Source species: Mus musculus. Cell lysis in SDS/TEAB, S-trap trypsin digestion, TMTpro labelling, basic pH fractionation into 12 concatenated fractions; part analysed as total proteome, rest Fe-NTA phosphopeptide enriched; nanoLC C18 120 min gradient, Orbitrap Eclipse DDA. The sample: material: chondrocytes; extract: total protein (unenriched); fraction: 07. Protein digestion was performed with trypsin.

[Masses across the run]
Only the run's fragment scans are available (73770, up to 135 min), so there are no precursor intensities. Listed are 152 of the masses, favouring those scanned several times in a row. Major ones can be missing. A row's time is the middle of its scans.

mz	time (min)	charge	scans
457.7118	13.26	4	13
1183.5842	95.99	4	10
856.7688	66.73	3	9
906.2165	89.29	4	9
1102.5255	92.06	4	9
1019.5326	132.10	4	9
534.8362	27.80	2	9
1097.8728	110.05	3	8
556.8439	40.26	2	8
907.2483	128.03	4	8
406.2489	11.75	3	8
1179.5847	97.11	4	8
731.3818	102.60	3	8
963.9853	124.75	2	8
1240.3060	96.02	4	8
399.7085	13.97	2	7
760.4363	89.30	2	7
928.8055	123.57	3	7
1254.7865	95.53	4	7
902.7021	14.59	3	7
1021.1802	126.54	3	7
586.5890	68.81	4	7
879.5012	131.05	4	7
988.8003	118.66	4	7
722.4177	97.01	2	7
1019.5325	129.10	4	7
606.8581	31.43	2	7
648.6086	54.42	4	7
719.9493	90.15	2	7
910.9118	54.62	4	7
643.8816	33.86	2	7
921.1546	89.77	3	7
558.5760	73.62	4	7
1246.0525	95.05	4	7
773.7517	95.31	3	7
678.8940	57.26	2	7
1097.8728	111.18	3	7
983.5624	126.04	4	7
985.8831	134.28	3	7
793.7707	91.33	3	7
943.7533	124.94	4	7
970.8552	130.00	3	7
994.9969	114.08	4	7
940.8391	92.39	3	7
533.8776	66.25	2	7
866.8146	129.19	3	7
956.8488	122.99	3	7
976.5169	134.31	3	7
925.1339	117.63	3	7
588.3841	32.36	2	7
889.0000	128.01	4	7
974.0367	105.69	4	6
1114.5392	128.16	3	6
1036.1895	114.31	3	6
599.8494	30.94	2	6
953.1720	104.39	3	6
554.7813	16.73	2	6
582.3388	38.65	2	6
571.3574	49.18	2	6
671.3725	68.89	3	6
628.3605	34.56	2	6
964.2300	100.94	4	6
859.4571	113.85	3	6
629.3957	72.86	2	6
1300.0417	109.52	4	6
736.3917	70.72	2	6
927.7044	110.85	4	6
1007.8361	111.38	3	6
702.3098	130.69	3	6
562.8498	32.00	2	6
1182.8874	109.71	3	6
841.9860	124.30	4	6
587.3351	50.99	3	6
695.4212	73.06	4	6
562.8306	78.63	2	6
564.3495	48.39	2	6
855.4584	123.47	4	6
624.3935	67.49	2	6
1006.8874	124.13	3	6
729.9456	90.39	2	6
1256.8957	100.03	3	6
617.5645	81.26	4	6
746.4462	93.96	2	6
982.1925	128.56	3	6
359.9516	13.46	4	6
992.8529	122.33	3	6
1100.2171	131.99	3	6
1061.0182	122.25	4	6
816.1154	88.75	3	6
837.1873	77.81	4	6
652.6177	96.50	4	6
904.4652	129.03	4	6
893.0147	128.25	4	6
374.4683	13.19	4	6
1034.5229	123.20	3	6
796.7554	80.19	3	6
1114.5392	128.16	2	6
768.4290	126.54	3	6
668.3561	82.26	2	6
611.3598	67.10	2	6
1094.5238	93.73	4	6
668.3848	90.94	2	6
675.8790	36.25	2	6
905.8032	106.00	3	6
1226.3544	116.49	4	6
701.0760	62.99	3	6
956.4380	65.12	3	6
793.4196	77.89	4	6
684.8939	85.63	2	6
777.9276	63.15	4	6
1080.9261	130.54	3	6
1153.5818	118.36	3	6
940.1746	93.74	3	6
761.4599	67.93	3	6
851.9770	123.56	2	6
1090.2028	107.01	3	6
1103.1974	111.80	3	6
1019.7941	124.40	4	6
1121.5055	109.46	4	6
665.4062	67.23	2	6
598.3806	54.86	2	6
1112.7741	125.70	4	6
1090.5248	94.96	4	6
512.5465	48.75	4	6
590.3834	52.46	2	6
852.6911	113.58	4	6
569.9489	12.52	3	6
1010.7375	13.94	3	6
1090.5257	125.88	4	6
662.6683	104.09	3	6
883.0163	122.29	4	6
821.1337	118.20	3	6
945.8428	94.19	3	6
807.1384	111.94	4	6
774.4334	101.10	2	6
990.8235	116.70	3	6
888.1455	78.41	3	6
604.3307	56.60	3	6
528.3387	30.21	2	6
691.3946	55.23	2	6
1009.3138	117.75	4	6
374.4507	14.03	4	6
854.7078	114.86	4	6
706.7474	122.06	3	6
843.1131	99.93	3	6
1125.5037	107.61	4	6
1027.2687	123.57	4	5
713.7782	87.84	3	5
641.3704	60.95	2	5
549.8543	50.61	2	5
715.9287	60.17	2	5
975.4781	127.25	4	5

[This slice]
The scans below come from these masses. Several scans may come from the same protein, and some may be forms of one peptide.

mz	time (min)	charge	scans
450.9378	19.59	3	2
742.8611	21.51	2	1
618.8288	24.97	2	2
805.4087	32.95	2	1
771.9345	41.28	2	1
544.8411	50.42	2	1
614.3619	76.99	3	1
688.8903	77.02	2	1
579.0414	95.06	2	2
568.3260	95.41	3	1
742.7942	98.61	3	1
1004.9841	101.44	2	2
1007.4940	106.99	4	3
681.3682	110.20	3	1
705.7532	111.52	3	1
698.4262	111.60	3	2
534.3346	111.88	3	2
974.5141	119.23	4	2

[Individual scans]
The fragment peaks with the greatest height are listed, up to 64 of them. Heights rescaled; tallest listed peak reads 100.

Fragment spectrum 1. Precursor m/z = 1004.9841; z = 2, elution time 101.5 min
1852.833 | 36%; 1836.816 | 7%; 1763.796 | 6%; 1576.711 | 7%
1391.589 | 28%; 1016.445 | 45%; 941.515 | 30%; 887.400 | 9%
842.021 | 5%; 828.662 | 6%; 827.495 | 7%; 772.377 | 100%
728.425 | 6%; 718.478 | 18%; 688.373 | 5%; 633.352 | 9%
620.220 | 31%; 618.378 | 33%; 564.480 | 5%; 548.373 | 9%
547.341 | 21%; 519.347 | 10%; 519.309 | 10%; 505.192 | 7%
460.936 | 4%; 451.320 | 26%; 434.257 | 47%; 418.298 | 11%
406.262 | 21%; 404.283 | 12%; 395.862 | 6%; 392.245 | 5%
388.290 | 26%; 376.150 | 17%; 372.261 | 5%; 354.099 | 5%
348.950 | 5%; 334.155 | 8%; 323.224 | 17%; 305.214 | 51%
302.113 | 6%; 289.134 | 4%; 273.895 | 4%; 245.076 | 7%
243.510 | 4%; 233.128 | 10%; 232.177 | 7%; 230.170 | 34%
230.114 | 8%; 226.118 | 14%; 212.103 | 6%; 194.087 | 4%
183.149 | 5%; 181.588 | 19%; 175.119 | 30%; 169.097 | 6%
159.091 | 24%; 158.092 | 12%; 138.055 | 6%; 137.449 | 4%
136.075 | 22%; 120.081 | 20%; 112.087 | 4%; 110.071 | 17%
Ranked matches:
* [TMTpro]-ELAPYDEN[Deamidated]WFYTR (0.99)
Source protein: Small ribosomal subunit protein eS19 (Rps19, Q9CZX8)
Fragment annotation: 112.087 (Imm-R-NH3); 120.081 (Imm-F); 136.075 (Imm-Y); 158.092 (y1-NH3); 159.091 (Imm-W); 169.097 (internal-AP); 175.119 (y1); 245.076 (internal-DE); 302.113 (internal-N[Deamidated]W); 305.214 (tag ion); 334.155 (internal-WF); 376.150 (internal-PYD); 406.262 (a1); 434.257 (b1); 505.192 (internal-PYDE); 519.347 (a2); 547.341 (b2); 618.378 (b3); 620.220 (internal-PYDEN[Deamidated]); 772.377 (y5); 887.400 (y6); 1016.445 (y7); 1391.589 (y10)

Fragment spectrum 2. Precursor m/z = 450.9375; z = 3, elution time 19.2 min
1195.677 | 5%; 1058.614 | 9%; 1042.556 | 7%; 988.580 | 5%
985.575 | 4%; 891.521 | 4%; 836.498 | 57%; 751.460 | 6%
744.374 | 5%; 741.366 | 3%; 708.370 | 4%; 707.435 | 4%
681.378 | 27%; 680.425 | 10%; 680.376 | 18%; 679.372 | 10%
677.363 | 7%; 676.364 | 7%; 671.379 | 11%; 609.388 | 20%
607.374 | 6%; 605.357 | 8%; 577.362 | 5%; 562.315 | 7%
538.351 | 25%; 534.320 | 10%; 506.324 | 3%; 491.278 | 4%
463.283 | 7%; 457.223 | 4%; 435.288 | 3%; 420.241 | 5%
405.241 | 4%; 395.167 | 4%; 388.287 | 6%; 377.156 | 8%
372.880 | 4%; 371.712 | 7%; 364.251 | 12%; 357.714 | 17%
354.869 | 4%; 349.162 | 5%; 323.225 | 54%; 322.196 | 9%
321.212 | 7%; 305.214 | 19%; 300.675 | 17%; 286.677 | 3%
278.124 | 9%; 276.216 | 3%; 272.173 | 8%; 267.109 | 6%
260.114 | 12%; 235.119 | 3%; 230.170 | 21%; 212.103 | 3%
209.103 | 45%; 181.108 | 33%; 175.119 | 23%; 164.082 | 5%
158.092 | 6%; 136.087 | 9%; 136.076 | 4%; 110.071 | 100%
Ranked matches:
* [TMTpro]-HASAAASK[TMTpro] (0.99)
Source protein: FMR1-interacting protein NUFIP2 (Nufip2, Q5F2E7)
Fragment annotation: 110.071 (Imm-H); 300.675 (b3++); 305.214 (tag ion); 371.712 (b5++); 538.351 (y2); 609.388 (y3); 671.379 (b4); 680.425 (y4); 751.460 (y5); 891.521 (y7-H2O)

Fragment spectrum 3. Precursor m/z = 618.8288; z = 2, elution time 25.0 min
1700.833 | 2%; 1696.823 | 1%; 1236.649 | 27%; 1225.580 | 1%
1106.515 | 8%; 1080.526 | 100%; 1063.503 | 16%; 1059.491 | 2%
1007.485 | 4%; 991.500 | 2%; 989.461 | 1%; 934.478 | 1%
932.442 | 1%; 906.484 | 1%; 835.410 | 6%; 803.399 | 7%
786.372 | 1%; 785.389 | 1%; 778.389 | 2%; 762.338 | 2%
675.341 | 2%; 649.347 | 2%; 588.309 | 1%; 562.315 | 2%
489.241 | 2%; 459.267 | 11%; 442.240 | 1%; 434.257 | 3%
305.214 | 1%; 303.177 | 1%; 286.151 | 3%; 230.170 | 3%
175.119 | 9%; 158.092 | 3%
Ranked matches:
* [TMTpro]-EQSEGVGAR (0.99)
Source protein: Pirin (Pir, Q9D711)
Fragment annotation: 158.092 (y1-NH3); 175.119 (y1); 286.151 (y3-NH3); 303.177 (y3); 305.214 (tag ion); 434.257 (b1); 442.240 (y5-NH3); 459.267 (y5); 562.315 (b2); 588.309 (y6); 649.347 (b3); 675.341 (y7); 778.389 (b4); 785.389 (y8-H2O); 786.372 (y8-NH3); 803.399 (y8); 835.410 (b5); 906.484 (a6); 934.478 (b6); 991.500 (b7); 1236.649 (precursor)

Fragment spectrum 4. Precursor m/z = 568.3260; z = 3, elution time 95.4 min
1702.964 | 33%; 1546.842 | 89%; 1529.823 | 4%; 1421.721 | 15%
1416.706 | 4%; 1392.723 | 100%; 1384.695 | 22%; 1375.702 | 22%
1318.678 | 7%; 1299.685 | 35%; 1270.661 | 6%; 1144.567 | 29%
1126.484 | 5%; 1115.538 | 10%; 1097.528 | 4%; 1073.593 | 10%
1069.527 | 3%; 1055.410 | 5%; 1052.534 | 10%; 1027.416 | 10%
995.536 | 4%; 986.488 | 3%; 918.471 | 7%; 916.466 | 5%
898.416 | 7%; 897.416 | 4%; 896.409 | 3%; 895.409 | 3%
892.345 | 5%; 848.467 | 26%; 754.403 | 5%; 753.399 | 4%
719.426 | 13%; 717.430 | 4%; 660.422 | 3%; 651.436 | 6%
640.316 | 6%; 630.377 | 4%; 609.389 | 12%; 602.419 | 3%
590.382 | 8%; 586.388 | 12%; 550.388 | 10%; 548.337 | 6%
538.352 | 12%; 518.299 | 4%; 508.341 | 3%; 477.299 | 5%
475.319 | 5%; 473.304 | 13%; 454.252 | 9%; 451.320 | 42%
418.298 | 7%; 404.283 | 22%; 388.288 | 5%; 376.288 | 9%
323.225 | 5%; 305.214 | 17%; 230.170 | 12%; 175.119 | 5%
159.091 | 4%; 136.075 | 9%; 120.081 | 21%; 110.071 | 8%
Ranked matches:
* [TMTpro]-VPEWVDTVK[TMTpro] with a sodium ion in place of a proton (+21.982 Da); the site is not settled (0.90)
Source protein: Small ribosomal subunit protein eS19 (Rps19, Q9CZX8)
Fragment annotation: 159.091 (Imm-W); 305.214 (tag ion); 376.288 (a1); 404.283 (b1); 451.320 (y1); 550.388 (y2); 630.377 (b3); 651.436 (y3); 1052.534 (b6); 1073.593 (y6); 1299.685 (y8); 1702.964 (precursor)

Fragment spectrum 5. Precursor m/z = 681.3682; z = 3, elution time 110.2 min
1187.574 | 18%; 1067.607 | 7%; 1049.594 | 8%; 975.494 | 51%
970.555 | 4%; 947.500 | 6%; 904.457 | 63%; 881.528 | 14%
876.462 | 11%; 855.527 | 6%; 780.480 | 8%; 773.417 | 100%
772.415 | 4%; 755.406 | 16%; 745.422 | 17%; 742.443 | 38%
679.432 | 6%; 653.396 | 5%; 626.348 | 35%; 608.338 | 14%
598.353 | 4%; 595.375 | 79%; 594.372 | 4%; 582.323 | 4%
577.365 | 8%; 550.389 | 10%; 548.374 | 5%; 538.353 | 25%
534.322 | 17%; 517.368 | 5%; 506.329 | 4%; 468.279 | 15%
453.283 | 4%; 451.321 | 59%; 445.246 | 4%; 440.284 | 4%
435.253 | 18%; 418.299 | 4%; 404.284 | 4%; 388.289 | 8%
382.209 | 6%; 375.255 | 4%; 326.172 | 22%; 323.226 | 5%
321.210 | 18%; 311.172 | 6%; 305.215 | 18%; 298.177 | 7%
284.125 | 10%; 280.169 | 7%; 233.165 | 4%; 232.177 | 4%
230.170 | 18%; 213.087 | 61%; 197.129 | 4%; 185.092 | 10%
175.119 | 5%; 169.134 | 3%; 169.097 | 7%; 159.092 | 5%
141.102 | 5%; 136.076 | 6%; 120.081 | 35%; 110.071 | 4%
Ranked matches:
* [TMTpro]-YGTFMAPDLFGSK[TMTpro] (0.99)
Source protein: Cytosolic phospholipase A2 (Pla2g4a, P47713)
Fragment annotation: 120.081 (Imm-F); 136.076 (Imm-Y); 141.102 (internal-AP-CO); 169.097 (internal-AP); 185.092 (internal-PD-CO); 213.087 (internal-PD); 284.125 (internal-APD); 305.215 (tag ion); 326.172 (internal-PDL); 440.284 (a1); 451.321 (y1); 468.279 (b1); 538.353 (y2); 577.365 (y3-H2O); 595.375 (y3); 598.353 (a3); 608.338 (b3-H2O); 626.348 (b3); 742.443 (y4); 745.422 (a4); 755.406 (b4-H2O); 773.417 (b4); 855.527 (y5); 876.462 (a5); 904.457 (b5); 947.500 (a6); 970.555 (y6); 975.494 (b6); 1049.594 (y7-H2O); 1067.607 (y7); 1187.574 (b8)

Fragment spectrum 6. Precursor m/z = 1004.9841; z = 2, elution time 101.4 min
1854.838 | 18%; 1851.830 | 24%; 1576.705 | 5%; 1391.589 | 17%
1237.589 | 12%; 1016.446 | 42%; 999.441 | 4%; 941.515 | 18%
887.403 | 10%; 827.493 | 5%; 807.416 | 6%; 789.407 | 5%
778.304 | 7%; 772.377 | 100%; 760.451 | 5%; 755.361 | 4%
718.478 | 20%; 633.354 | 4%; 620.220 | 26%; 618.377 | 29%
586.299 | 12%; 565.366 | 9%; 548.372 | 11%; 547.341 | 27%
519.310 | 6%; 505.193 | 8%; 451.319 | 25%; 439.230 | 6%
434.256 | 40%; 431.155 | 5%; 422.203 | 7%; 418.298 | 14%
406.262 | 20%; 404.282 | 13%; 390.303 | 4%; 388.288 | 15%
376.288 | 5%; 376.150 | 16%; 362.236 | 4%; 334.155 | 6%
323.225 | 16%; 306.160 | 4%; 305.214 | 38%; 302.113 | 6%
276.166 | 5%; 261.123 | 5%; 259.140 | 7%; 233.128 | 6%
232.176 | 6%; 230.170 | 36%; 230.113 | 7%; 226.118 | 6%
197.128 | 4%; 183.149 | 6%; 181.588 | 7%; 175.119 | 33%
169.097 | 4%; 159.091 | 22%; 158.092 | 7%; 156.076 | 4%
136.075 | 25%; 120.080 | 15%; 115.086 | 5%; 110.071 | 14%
Same precursor as scan 1 and at about the same time. Shared peaks include that scan's b1, b2, b3, y1, y5, y6, y7 and y10.
Ranked matches:
* [TMTpro]-ELAPYDEN[Deamidated]WFYTR (0.99)
Source protein: Small ribosomal subunit protein eS19 (Rps19, Q9CZX8)
Fragment annotation: 120.080 (Imm-F); 136.075 (Imm-Y); 158.092 (y1-NH3); 159.091 (Imm-W); 169.097 (internal-AP); 175.119 (y1); 233.128 (internal-PY-CO); 259.140 (y2-NH3); 261.123 (internal-PY); 276.166 (y2); 302.113 (internal-N[Deamidated]W); 305.214 (tag ion); 306.160 (internal-WF-CO); 334.155 (internal-WF); 376.150 (internal-PYD); 406.262 (a1); 422.203 (y3-NH3); 431.155 (internal-EN[Deamidated]W); 434.256 (b1); 439.230 (y3); 505.193 (internal-PYDE); 547.341 (b2); 586.299 (y4); 618.377 (b3); 620.220 (internal-PYDEN[Deamidated]); 772.377 (y5); 887.403 (y6); 1016.446 (y7); 1237.589 (b8); 1391.589 (y10)

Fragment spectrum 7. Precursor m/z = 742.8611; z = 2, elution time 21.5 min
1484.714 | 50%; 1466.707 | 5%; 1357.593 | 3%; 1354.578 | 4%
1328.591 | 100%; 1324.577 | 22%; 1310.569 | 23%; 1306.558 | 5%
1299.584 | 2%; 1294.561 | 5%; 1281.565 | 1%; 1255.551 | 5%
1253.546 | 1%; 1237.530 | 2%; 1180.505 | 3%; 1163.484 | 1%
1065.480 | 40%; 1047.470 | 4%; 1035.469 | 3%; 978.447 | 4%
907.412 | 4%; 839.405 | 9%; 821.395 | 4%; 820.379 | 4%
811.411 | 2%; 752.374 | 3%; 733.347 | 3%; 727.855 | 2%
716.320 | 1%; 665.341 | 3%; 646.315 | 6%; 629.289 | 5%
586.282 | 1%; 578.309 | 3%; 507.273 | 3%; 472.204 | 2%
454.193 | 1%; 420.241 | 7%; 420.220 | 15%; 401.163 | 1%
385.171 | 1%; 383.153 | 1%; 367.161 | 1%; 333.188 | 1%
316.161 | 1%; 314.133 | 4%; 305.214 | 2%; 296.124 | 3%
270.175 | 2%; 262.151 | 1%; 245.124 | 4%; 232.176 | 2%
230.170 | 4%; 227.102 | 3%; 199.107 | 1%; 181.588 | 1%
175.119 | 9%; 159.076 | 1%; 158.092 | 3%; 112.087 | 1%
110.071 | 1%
Ranked matches:
* [TMTpro]-DSASSSPESASR (0.99)
Source protein: Transcription cofactor vestigial-like protein 4 (Vgll4, Q80V24)
Fragment annotation: 112.087 (Imm-R-NH3); 158.092 (y1-NH3); 175.119 (y1); 245.124 (y2-NH3); 262.151 (y2); 296.124 (internal-SPE-H2O); 305.214 (tag ion); 314.133 (internal-SPE); 316.161 (y3-NH3); 333.188 (y3); 385.171 (internal-PESA); 420.220 (y4); 420.241 (b1); 472.204 (internal-PESAS); 507.273 (b2); 578.309 (b3); 629.289 (y6-NH3); 646.315 (y6); 665.341 (b4); 716.320 (y7-NH3); 733.347 (y7); 752.374 (b5); 811.411 (a6); 820.379 (y8); 821.395 (b6-H2O); 839.405 (b6); 907.412 (y9); 978.447 (y10); 1047.470 (y11-H2O); 1065.480 (y11); 1484.714 (precursor)

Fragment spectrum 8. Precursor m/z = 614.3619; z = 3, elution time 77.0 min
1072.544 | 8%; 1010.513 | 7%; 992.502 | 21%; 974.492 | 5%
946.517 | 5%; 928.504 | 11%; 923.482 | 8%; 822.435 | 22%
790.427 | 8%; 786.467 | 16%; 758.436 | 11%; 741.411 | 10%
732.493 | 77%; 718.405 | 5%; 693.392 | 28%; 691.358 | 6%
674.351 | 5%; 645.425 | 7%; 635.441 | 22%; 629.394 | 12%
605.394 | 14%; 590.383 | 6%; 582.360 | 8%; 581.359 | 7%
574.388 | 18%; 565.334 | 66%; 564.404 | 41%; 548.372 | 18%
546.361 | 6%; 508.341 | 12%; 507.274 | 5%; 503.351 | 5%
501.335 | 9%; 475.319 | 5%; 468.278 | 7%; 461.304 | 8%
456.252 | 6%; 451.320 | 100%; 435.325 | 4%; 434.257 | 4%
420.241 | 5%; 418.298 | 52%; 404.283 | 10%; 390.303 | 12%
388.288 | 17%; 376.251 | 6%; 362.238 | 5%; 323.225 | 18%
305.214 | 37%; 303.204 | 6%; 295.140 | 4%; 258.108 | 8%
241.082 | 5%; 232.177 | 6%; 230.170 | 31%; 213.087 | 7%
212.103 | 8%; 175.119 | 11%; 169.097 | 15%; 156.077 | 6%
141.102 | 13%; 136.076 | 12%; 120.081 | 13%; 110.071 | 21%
Ranked matches:
* [TMTpro]-IM[Oxidation]QETSVPALK[TMTpro] (0.99)
Source protein: FMR1-interacting protein NUFIP2 (Nufip2, Q5F2E7)
Fragment annotation: 141.102 (internal-PA-CO); 169.097 (internal-PA); 258.108 (internal-QE); 305.214 (tag ion); 390.303 (a1); 418.298 (b1); 451.320 (y1); 501.335 (b2-CH4SO); 564.404 (y2); 565.334 (b2); 629.394 (b3-CH4SO); 635.441 (y3); 693.392 (b3); 732.493 (y4); 758.436 (b4-CH4SO); 822.435 (b4); 923.482 (b5); 946.517 (b6-CH4SO); 992.502 (b6-H2O); 1010.513 (b6)

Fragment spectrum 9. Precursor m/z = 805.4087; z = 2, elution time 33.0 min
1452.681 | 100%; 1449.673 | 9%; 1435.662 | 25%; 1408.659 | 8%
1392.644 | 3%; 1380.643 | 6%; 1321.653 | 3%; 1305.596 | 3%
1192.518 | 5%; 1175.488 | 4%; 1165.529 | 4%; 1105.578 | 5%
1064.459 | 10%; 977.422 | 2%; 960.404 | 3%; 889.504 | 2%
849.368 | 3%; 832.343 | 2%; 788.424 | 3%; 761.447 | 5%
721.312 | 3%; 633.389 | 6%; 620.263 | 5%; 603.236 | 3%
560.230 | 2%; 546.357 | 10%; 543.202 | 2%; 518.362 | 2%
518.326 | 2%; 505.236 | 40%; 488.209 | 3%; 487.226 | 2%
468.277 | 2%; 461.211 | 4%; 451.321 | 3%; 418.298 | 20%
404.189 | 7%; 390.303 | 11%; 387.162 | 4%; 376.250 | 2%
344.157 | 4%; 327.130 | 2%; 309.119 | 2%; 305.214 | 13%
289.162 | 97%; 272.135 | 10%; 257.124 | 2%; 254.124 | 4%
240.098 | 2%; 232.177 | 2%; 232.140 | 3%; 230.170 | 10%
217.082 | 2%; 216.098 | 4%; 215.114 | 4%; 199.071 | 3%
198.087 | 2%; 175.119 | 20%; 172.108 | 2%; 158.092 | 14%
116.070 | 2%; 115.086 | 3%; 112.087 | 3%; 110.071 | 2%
Ranked matches:
* [TMTpro]-LQSQQTDTDGGR (0.99)
Source protein: WD repeat-containing protein 44 (Wdr44, Q6NVE8)
Fragment annotation: 112.087 (Imm-R-NH3); 158.092 (y1-NH3); 175.119 (y1); 198.087 (internal-QS-H2O); 199.071 (internal-TD-H2O); 215.114 (y2-NH3); 216.098 (internal-QS); 217.082 (internal-TD); 232.140 (y2); 257.124 (internal-QQ); 272.135 (y3-NH3); 289.162 (y3); 305.214 (tag ion); 344.157 (internal-QSQ); 387.162 (y4-NH3); 390.303 (a1); 404.189 (y4); 418.298 (b1); 487.226 (y5-H2O); 488.209 (y5-NH3); 505.236 (y5); 518.362 (a2); 546.357 (b2); 603.236 (y6-NH3); 620.263 (y6); 633.389 (b3); 721.312 (y7); 761.447 (b4); 832.343 (y8-NH3); 849.368 (y8); 889.504 (b5); 960.404 (y9-NH3); 977.422 (y9); 1064.459 (y10); 1105.578 (b7); 1175.488 (y11-NH3); 1192.518 (y11); 1321.653 (b9)

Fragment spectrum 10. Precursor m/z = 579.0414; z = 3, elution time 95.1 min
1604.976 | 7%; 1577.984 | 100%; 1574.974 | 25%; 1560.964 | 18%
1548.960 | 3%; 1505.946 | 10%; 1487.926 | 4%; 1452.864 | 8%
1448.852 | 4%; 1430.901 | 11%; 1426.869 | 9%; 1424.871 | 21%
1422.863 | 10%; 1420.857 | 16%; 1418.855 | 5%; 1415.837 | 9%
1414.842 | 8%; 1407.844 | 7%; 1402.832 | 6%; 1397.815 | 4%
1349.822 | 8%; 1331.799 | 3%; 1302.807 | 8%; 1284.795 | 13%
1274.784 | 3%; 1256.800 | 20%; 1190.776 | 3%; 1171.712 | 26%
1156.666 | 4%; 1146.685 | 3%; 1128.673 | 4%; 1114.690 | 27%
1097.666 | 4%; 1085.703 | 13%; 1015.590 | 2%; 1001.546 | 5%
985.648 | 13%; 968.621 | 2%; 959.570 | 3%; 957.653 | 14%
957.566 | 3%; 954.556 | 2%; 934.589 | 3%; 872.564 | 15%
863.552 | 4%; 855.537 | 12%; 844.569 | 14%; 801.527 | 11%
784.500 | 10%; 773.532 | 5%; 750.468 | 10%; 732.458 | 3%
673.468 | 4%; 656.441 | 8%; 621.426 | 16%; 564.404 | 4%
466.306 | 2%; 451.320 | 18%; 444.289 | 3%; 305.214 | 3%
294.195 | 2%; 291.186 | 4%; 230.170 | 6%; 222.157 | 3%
Ranked matches:
* [TMTpro]-RVLQALEGLK[TMTpro] (0.99)
Source protein: Small ribosomal subunit protein eS19 (Rps19, Q9CZX8)
Fragment annotation: 305.214 (tag ion); 451.320 (y1); 564.404 (y2); 621.426 (y3); 656.441 (b3-NH3); 673.468 (b3); 732.458 (y4-H2O); 750.468 (y4); 773.532 (a4); 784.500 (b4-NH3); 801.527 (b4); 844.569 (a5); 855.537 (b5-NH3); 863.552 (y5); 872.564 (b5); 934.589 (y6); 957.653 (a6); 968.621 (b6-NH3); 985.648 (b6); 1097.666 (b7-NH3); 1114.690 (b7); 1171.712 (b8); 1256.800 (y9-H2O); 1284.795 (b9)

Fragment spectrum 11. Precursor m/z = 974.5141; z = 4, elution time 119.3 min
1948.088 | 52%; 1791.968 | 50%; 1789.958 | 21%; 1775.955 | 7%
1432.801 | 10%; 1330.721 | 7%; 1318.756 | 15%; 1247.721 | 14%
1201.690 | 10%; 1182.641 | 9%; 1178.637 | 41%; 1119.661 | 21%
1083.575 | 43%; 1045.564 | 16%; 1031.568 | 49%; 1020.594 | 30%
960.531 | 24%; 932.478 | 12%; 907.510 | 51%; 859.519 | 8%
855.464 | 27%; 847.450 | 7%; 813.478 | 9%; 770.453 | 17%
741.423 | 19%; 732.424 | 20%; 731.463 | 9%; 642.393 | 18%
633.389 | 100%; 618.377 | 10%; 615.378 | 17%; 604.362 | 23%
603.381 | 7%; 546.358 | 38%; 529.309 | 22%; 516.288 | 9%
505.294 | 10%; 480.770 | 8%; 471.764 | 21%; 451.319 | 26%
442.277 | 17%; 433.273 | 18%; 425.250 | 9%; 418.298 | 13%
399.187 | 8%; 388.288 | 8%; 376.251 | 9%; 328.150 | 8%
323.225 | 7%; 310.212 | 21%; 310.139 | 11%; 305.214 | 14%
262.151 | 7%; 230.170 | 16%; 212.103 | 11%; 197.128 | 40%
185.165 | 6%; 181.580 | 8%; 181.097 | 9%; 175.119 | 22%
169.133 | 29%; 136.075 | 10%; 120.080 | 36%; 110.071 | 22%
Ranked matches:
* [TMTpro]-QLSPTEAFPVLVGDMDNSGSLNAQVIHQLSPGLR (0.99)
Source protein: Mitochondrial import receptor subunit TOM40 homolog (Tomm40, Q9QYA2)
Fragment annotation: 110.071 (Imm-H); 120.080 (Imm-F); 169.133 (internal-PV-CO); 175.119 (y1); 197.128 (internal-PV); 305.214 (tag ion); 310.139 (internal-PTE-H2O); 310.212 (internal-PVL); 328.150 (internal-PTE); 399.187 (internal-PTEA); 425.250 (y4-NH3); 433.273 (b1); 442.277 (y4); 529.309 (y5); 546.358 (b2); 615.378 (b3-H2O); 633.389 (b3); 642.393 (y6); 770.453 (y7); 813.478 (b5-H2O); 907.510 (y8); 960.531 (b6); 1020.594 (y9); 1031.568 (b7); 1119.661 (y10); 1178.637 (b8); 1247.721 (y11); 1318.756 (y12); 1432.801 (y13)

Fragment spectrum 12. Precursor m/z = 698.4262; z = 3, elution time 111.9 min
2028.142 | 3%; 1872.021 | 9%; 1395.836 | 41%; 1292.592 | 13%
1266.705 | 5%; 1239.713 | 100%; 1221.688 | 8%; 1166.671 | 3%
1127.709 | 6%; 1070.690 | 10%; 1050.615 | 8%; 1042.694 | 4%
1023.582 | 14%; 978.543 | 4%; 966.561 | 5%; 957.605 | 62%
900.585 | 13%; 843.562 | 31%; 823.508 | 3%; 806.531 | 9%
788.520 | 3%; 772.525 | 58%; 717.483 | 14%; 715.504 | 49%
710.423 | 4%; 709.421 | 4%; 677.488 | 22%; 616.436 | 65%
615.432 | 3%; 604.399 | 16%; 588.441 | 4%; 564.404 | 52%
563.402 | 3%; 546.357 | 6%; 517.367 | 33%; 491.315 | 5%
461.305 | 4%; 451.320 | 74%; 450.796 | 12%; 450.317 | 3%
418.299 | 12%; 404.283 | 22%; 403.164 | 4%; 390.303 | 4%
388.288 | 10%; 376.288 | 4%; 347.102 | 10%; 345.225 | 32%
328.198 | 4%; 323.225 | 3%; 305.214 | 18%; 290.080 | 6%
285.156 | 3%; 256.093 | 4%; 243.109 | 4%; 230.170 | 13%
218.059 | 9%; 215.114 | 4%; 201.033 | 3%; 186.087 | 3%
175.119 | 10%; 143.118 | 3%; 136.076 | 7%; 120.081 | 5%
Ranked matches:
* [TMTpro]-VLVVGAGGIGC[Carbamidomethyl]ELLK[TMTpro] (0.99)
Source protein: SUMO-activating enzyme subunit 2 (Uba2, Q9Z1F9)
Fragment annotation: 186.087 (internal-GAG); 218.059 (internal-GC[Carbamidomethyl]); 243.109 (internal-GAGG); 285.156 (internal-VGAG); 290.080 (internal-C[Carbamidomethyl]E); 305.214 (tag ion); 347.102 (internal-GC[Carbamidomethyl]E); 376.288 (a1); 403.164 (internal-C[Carbamidomethyl]EL); 404.283 (b1); 451.320 (y1); 517.367 (b2); 564.404 (y2); 588.441 (a3); 616.436 (b3); 677.488 (y3); 715.504 (b4); 772.525 (b5); 788.520 (y4-H2O); 806.531 (y4); 843.562 (b6); 900.585 (b7); 957.605 (b8); 966.561 (y5); 1023.582 (y6); 1042.694 (a9); 1070.690 (b9); 1127.709 (b10)

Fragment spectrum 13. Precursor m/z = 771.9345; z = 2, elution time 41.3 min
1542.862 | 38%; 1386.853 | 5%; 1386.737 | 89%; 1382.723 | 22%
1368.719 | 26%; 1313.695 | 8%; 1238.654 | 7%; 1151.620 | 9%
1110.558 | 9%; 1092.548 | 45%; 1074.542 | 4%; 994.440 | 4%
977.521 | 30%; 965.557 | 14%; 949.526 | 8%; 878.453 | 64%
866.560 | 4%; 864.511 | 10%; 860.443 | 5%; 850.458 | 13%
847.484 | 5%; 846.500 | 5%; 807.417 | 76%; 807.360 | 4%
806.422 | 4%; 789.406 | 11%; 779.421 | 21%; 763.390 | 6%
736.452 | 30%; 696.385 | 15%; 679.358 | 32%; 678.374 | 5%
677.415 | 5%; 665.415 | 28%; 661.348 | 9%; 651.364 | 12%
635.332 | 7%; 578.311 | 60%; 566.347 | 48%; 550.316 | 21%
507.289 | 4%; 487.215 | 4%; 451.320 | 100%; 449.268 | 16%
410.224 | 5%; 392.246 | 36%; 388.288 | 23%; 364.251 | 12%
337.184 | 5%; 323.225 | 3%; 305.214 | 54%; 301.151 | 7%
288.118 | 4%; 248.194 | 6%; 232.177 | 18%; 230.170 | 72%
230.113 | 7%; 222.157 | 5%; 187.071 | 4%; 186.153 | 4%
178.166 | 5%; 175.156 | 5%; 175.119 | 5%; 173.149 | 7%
Ranked matches:
* [TMTpro]-SGETQAVDK[TMTpro] (0.99)
Source protein: FMR1-interacting protein NUFIP2 (Nufip2, Q5F2E7)
Fragment annotation: 187.071 (internal-GE); 230.113 (internal-TQ); 288.118 (internal-GET); 301.151 (internal-TQA); 305.214 (tag ion); 364.251 (a1); 392.246 (b1); 449.268 (b2); 451.320 (y1); 550.316 (a3); 566.347 (y2); 578.311 (b3); 651.364 (a4); 661.348 (b4-H2O); 665.415 (y3); 679.358 (b4); 736.452 (y4); 779.421 (a5); 789.406 (b5-H2O); 807.417 (b5); 846.500 (y5-H2O); 847.484 (y5-NH3); 850.458 (a6); 860.443 (b6-H2O); 864.511 (y5); 878.453 (b6); 949.526 (a7); 965.557 (y6); 977.521 (b7); 1074.542 (b8-H2O); 1092.548 (b8); 1151.620 (y8); 1542.862 (precursor)

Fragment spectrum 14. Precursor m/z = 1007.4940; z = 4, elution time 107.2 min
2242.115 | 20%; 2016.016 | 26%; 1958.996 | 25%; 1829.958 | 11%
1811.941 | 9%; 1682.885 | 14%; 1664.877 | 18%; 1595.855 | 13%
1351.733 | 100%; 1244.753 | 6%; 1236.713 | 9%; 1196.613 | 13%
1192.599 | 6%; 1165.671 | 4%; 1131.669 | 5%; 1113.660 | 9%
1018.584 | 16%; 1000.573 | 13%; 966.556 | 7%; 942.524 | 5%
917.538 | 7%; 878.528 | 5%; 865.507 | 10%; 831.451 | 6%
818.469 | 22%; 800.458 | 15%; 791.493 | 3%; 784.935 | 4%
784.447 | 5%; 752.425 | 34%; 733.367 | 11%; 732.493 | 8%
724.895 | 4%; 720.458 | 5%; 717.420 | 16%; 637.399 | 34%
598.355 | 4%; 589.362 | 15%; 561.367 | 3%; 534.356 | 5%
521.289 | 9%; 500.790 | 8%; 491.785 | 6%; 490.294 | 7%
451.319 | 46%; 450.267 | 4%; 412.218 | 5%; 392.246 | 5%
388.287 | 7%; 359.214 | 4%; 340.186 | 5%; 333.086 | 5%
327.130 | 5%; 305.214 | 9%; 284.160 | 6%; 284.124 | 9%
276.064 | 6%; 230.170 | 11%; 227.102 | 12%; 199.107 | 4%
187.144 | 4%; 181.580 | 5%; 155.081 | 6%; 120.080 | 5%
Ranked matches:
* [TMTpro]-SEPDK[TMTpro]ADPFSFEGPEIVDC[Carbamidomethyl]DGC[Carbamidomethyl]TIDWK[TMTpro] (0.99)
Source protein: Nucleosome assembly protein 1-like 4 (Nap1l4, Q78ZA7)
Fragment annotation: 120.080 (Imm-F); 155.081 (internal-GP); 199.107 (internal-EP-CO); 227.102 (internal-EP); 276.064 (internal-DC[Carbamidomethyl]); 284.124 (internal-ADP); 305.214 (tag ion); 333.086 (internal-C[Carbamidomethyl]DG); 340.186 (internal-PEI); 392.246 (b1); 451.319 (y1); 521.289 (b2); 637.399 (y2); 724.895 (b8++); 733.367 (b4); 752.425 (y3); 831.451 (internal-PDK[TMTpro]AD); 865.507 (y4); 966.556 (y5); 1165.671 (b5); 1236.713 (b6); 1351.733 (b7); 1595.855 (b9); 1664.877 (b10-H2O); 1682.885 (b10); 1811.941 (b11-H2O); 1829.958 (b11); 1958.996 (b12); 2016.016 (b13); 2242.115 (b15)

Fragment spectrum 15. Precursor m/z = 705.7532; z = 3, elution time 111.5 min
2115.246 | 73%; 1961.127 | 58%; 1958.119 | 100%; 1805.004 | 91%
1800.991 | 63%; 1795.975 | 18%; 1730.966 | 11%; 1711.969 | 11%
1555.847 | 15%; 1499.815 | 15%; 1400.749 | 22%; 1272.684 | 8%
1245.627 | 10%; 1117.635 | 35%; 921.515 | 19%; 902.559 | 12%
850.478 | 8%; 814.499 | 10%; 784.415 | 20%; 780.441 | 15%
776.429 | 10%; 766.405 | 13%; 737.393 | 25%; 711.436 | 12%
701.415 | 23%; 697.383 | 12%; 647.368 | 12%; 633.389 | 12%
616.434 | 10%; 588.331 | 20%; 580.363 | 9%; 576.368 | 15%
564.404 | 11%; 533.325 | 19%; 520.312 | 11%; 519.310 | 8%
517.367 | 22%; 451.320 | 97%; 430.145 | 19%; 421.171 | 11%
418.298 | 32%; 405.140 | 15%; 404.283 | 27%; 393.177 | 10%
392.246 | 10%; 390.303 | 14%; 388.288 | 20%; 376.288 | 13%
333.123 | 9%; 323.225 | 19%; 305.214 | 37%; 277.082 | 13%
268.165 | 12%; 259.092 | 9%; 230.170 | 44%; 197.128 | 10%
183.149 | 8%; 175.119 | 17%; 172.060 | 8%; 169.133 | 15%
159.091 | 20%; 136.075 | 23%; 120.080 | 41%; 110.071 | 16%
Against scan 12, the neutral mass is about 21.98 Da heavier. The peaks in common include scan 12's b1, b2, b3, y1 and y2.
Ranked matches:
* [TMTpro]-VLVVGAGGIGC[Carbamidomethyl]ELLK[TMTpro] + a sodium ion in place of a proton (+21.982 Da) (site open) (0.90)
Source protein: SUMO-activating enzyme subunit 2 (Uba2, Q9Z1F9)
Fragment annotation: 305.214 (tag ion); 376.288 (a1); 404.283 (b1); 451.320 (y1); 517.367 (b2); 564.404 (y2); 616.434 (b3); 1272.684 (y9); 1400.749 (y11); 1499.815 (y12); 1711.969 (y14); 2115.246 (precursor)

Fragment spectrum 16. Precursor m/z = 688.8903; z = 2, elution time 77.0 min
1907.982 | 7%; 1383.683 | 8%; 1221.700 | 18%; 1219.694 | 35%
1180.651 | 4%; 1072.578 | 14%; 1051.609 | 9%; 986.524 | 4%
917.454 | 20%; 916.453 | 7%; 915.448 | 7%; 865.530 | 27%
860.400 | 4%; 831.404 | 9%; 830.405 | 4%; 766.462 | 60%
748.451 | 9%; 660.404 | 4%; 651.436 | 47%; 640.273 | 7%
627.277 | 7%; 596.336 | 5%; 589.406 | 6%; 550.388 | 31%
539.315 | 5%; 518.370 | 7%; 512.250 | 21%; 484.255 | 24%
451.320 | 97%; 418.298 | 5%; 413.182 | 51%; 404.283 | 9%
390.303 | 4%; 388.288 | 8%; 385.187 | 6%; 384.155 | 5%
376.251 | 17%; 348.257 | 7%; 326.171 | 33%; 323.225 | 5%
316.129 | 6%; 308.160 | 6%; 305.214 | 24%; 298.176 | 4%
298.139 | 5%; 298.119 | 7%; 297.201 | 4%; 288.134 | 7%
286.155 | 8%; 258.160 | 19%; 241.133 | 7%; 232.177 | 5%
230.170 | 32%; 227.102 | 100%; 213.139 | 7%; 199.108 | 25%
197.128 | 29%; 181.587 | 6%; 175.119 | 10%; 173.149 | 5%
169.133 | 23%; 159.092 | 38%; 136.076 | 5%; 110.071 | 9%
Relative to scan 4, this peptide measures about 326.19 Da lighter. Recurring here: that scan's y1, y2 and y3.
Ranked matches:
* VPEWVDTVK[TMTpro] (0.99)
Source protein: Small ribosomal subunit protein eS19 (Rps19, Q9CZX8)
Fragment annotation: 159.092 (Imm-W); 169.133 (a2); 197.128 (b2); 199.108 (internal-PE-CO); 227.102 (internal-PE); 258.160 (internal-WV-CO); 286.155 (internal-WV); 288.134 (internal-EW-CO); 298.119 (internal-EW-H2O); 298.176 (a3); 305.214 (tag ion); 308.160 (b3-H2O); 316.129 (internal-EW); 326.171 (b3); 413.182 (internal-PEW); 451.320 (y1); 484.255 (a4); 512.250 (b4); 550.388 (y2); 627.277 (internal-PEWVD); 651.436 (y3); 748.451 (y4-H2O); 766.462 (y4); 865.530 (y5); 1051.609 (y6); 1180.651 (y7)

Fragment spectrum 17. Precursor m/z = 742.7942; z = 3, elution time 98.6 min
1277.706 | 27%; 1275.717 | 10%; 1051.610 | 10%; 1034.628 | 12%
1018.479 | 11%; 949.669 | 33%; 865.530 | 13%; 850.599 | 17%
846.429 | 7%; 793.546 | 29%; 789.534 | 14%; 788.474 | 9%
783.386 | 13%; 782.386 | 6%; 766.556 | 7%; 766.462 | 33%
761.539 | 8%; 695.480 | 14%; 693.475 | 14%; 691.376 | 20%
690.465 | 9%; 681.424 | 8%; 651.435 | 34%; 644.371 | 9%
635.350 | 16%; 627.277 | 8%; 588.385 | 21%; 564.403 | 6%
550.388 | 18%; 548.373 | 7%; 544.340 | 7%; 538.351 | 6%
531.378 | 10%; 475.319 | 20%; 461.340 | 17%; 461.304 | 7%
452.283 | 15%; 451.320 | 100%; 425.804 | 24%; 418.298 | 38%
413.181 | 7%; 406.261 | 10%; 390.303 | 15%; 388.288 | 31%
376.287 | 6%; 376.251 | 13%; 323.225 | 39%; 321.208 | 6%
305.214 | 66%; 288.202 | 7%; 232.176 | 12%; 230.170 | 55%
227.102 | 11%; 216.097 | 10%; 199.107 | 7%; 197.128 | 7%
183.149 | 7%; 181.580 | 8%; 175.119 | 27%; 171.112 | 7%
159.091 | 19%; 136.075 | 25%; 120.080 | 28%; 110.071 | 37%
Against scan 16, this peptide measures about 849.59 Da heavier. The peaks in common include scan 16's y1, y2, y3, y4, y5 and y6.
Ranked matches:
* [TMTpro]-LK[TMTpro]VPEWVDTVK[TMTpro] (0.99)
Source protein: Small ribosomal subunit protein eS19 (Rps19, Q9CZX8)
Fragment annotation: 159.091 (Imm-W); 305.214 (tag ion); 390.303 (a1); 413.181 (internal-PEW); 418.298 (b1); 425.804 (b2++); 451.320 (y1); 550.388 (y2); 588.385 (b5++); 627.277 (internal-PEWVD); 651.435 (y3); 681.424 (b6++); 766.462 (y4); 788.474 (b8++); 850.599 (b2); 865.530 (y5); 949.669 (b3); 1051.610 (y6); 1277.706 (y8)

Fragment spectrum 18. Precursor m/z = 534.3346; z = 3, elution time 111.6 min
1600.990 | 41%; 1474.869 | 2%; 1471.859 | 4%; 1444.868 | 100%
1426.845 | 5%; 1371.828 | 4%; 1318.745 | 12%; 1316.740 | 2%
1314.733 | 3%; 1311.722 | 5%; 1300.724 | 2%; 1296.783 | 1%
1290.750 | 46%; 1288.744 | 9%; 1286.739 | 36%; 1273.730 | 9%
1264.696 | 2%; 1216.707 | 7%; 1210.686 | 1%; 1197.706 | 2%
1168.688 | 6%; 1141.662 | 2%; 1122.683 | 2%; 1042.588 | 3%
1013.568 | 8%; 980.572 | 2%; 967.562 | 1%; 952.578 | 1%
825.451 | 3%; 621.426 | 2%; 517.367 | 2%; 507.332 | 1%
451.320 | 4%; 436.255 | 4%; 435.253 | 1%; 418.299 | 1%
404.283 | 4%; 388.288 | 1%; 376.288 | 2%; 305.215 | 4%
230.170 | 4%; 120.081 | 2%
Ranked matches:
* [TMTpro]-VLQALEGLK[TMTpro] and a sodium ion in place of a proton (+21.982 Da), position not fixed by the fragments (0.30)
* other (0.70)
Source protein: Small ribosomal subunit protein eS19 (Rps19, Q9CZX8), if the peptide is right
Fragment annotation: 305.215 (tag ion); 376.288 (a1); 404.283 (b1); 451.320 (y1); 517.367 (b2); 621.426 (y3); 952.578 (a6); 980.572 (b6); 1197.706 (y8); 1600.990 (precursor)

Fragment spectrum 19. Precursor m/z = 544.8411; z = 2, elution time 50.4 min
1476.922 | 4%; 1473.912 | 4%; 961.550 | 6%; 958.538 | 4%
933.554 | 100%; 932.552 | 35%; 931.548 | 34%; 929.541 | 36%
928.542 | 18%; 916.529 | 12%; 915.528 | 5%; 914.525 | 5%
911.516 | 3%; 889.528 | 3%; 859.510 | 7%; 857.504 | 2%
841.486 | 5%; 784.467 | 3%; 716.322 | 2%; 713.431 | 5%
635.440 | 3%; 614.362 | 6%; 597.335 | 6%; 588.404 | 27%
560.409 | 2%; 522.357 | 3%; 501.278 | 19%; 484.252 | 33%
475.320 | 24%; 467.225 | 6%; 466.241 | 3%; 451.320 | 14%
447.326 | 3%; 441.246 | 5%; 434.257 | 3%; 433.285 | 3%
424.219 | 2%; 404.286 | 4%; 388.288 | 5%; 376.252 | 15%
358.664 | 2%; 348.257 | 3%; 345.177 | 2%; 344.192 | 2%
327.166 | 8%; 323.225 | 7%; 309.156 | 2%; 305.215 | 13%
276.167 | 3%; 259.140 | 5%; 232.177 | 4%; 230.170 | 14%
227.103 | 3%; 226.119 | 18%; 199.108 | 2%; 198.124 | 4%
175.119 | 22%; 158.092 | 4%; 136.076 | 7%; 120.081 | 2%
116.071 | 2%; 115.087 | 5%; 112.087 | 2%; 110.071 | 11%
Ranked matches:
* [TMTpro]-AVLPQTR (0.95)
Source protein: Disintegrin and metalloproteinase domain-containing protein 9 (Adam9, Q61072)
Fragment annotation: 112.087 (Imm-R-NH3); 158.092 (y1-NH3); 175.119 (y1); 259.140 (y2-NH3); 276.167 (y2); 305.215 (tag ion); 309.156 (internal-PQT-H2O); 327.166 (internal-PQT); 348.257 (a1); 376.252 (b1); 447.326 (a2); 475.320 (b2); 484.252 (y4-NH3); 501.278 (y4); 560.409 (a3); 588.404 (b3); 597.335 (y5-NH3); 614.362 (y5); 713.431 (y6)

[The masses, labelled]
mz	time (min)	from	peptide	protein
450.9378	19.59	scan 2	[TMTpro]-HASAAASK[TMTpro]	Nufip2
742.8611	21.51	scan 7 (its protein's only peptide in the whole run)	[TMTpro]-DSASSSPESASR	Vgll4 (rests on one peptide)
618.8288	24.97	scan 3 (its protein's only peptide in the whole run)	[TMTpro]-EQSEGVGAR	Pir (rests on one peptide)
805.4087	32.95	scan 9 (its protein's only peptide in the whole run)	[TMTpro]-LQSQQTDTDGGR	Wdr44 (rests on one peptide)
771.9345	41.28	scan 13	[TMTpro]-SGETQAVDK[TMTpro]	Nufip2
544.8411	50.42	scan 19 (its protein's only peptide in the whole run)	[TMTpro]-AVLPQTR	Adam9 (rests on one peptide)
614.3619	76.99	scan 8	[TMTpro]-IM[Oxidation]QETSVPALK[TMTpro]	Nufip2
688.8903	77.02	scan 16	VPEWVDTVK[TMTpro]	Rps19
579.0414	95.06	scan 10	[TMTpro]-RVLQALEGLK[TMTpro]	Rps19
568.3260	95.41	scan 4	[TMTpro]-VPEWVDTVK[TMTpro] + a sodium ion in place of a proton (+21.982 Da) (site open)	Rps19
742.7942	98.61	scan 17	[TMTpro]-LK[TMTpro]VPEWVDTVK[TMTpro]	Rps19
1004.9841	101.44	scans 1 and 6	[TMTpro]-ELAPYDEN[Deamidated]WFYTR	Rps19
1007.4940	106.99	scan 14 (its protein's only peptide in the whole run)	[TMTpro]-SEPDK[TMTpro]ADPFSFEGPEIVDC[Carbamidomethyl]DGC[Carbamidomethyl]TIDWK[TMTpro]	Nap1l4 (rests on one peptide)
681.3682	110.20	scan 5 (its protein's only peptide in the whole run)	[TMTpro]-YGTFMAPDLFGSK[TMTpro]	Pla2g4a (rests on one peptide)
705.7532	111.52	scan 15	[TMTpro]-VLVVGAGGIGC[Carbamidomethyl]ELLK[TMTpro] plus a sodium ion in place of a proton (+21.982 Da), site not determined	Uba2
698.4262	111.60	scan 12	[TMTpro]-VLVVGAGGIGC[Carbamidomethyl]ELLK[TMTpro]	Uba2
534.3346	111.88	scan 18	[TMTpro]-VLQALEGLK[TMTpro] plus a sodium ion in place of a proton (+21.982 Da), site not determined (only a guess)	Rps19, if the peptide is right
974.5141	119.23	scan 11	[TMTpro]-QLSPTEAFPVLVGDMDNSGSLNAQVIHQLSPGLR	Tomm40

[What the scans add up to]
- Scans 1, 4, 6, 10, 16 and 17: 4 peptides of Small ribosomal subunit protein eS19 (Rps19, Q9CZX8). These scans cover residues 28-38, 44-56 and 102-111 of its 145 residues. Scan 18 may belong here too.
- Scans 2, 8 and 13: 3 peptides of FMR1-interacting protein NUFIP2 (Nufip2, Q5F2E7). These scans cover residues 173-181, 245-255 and 323-330 of its 692 residues.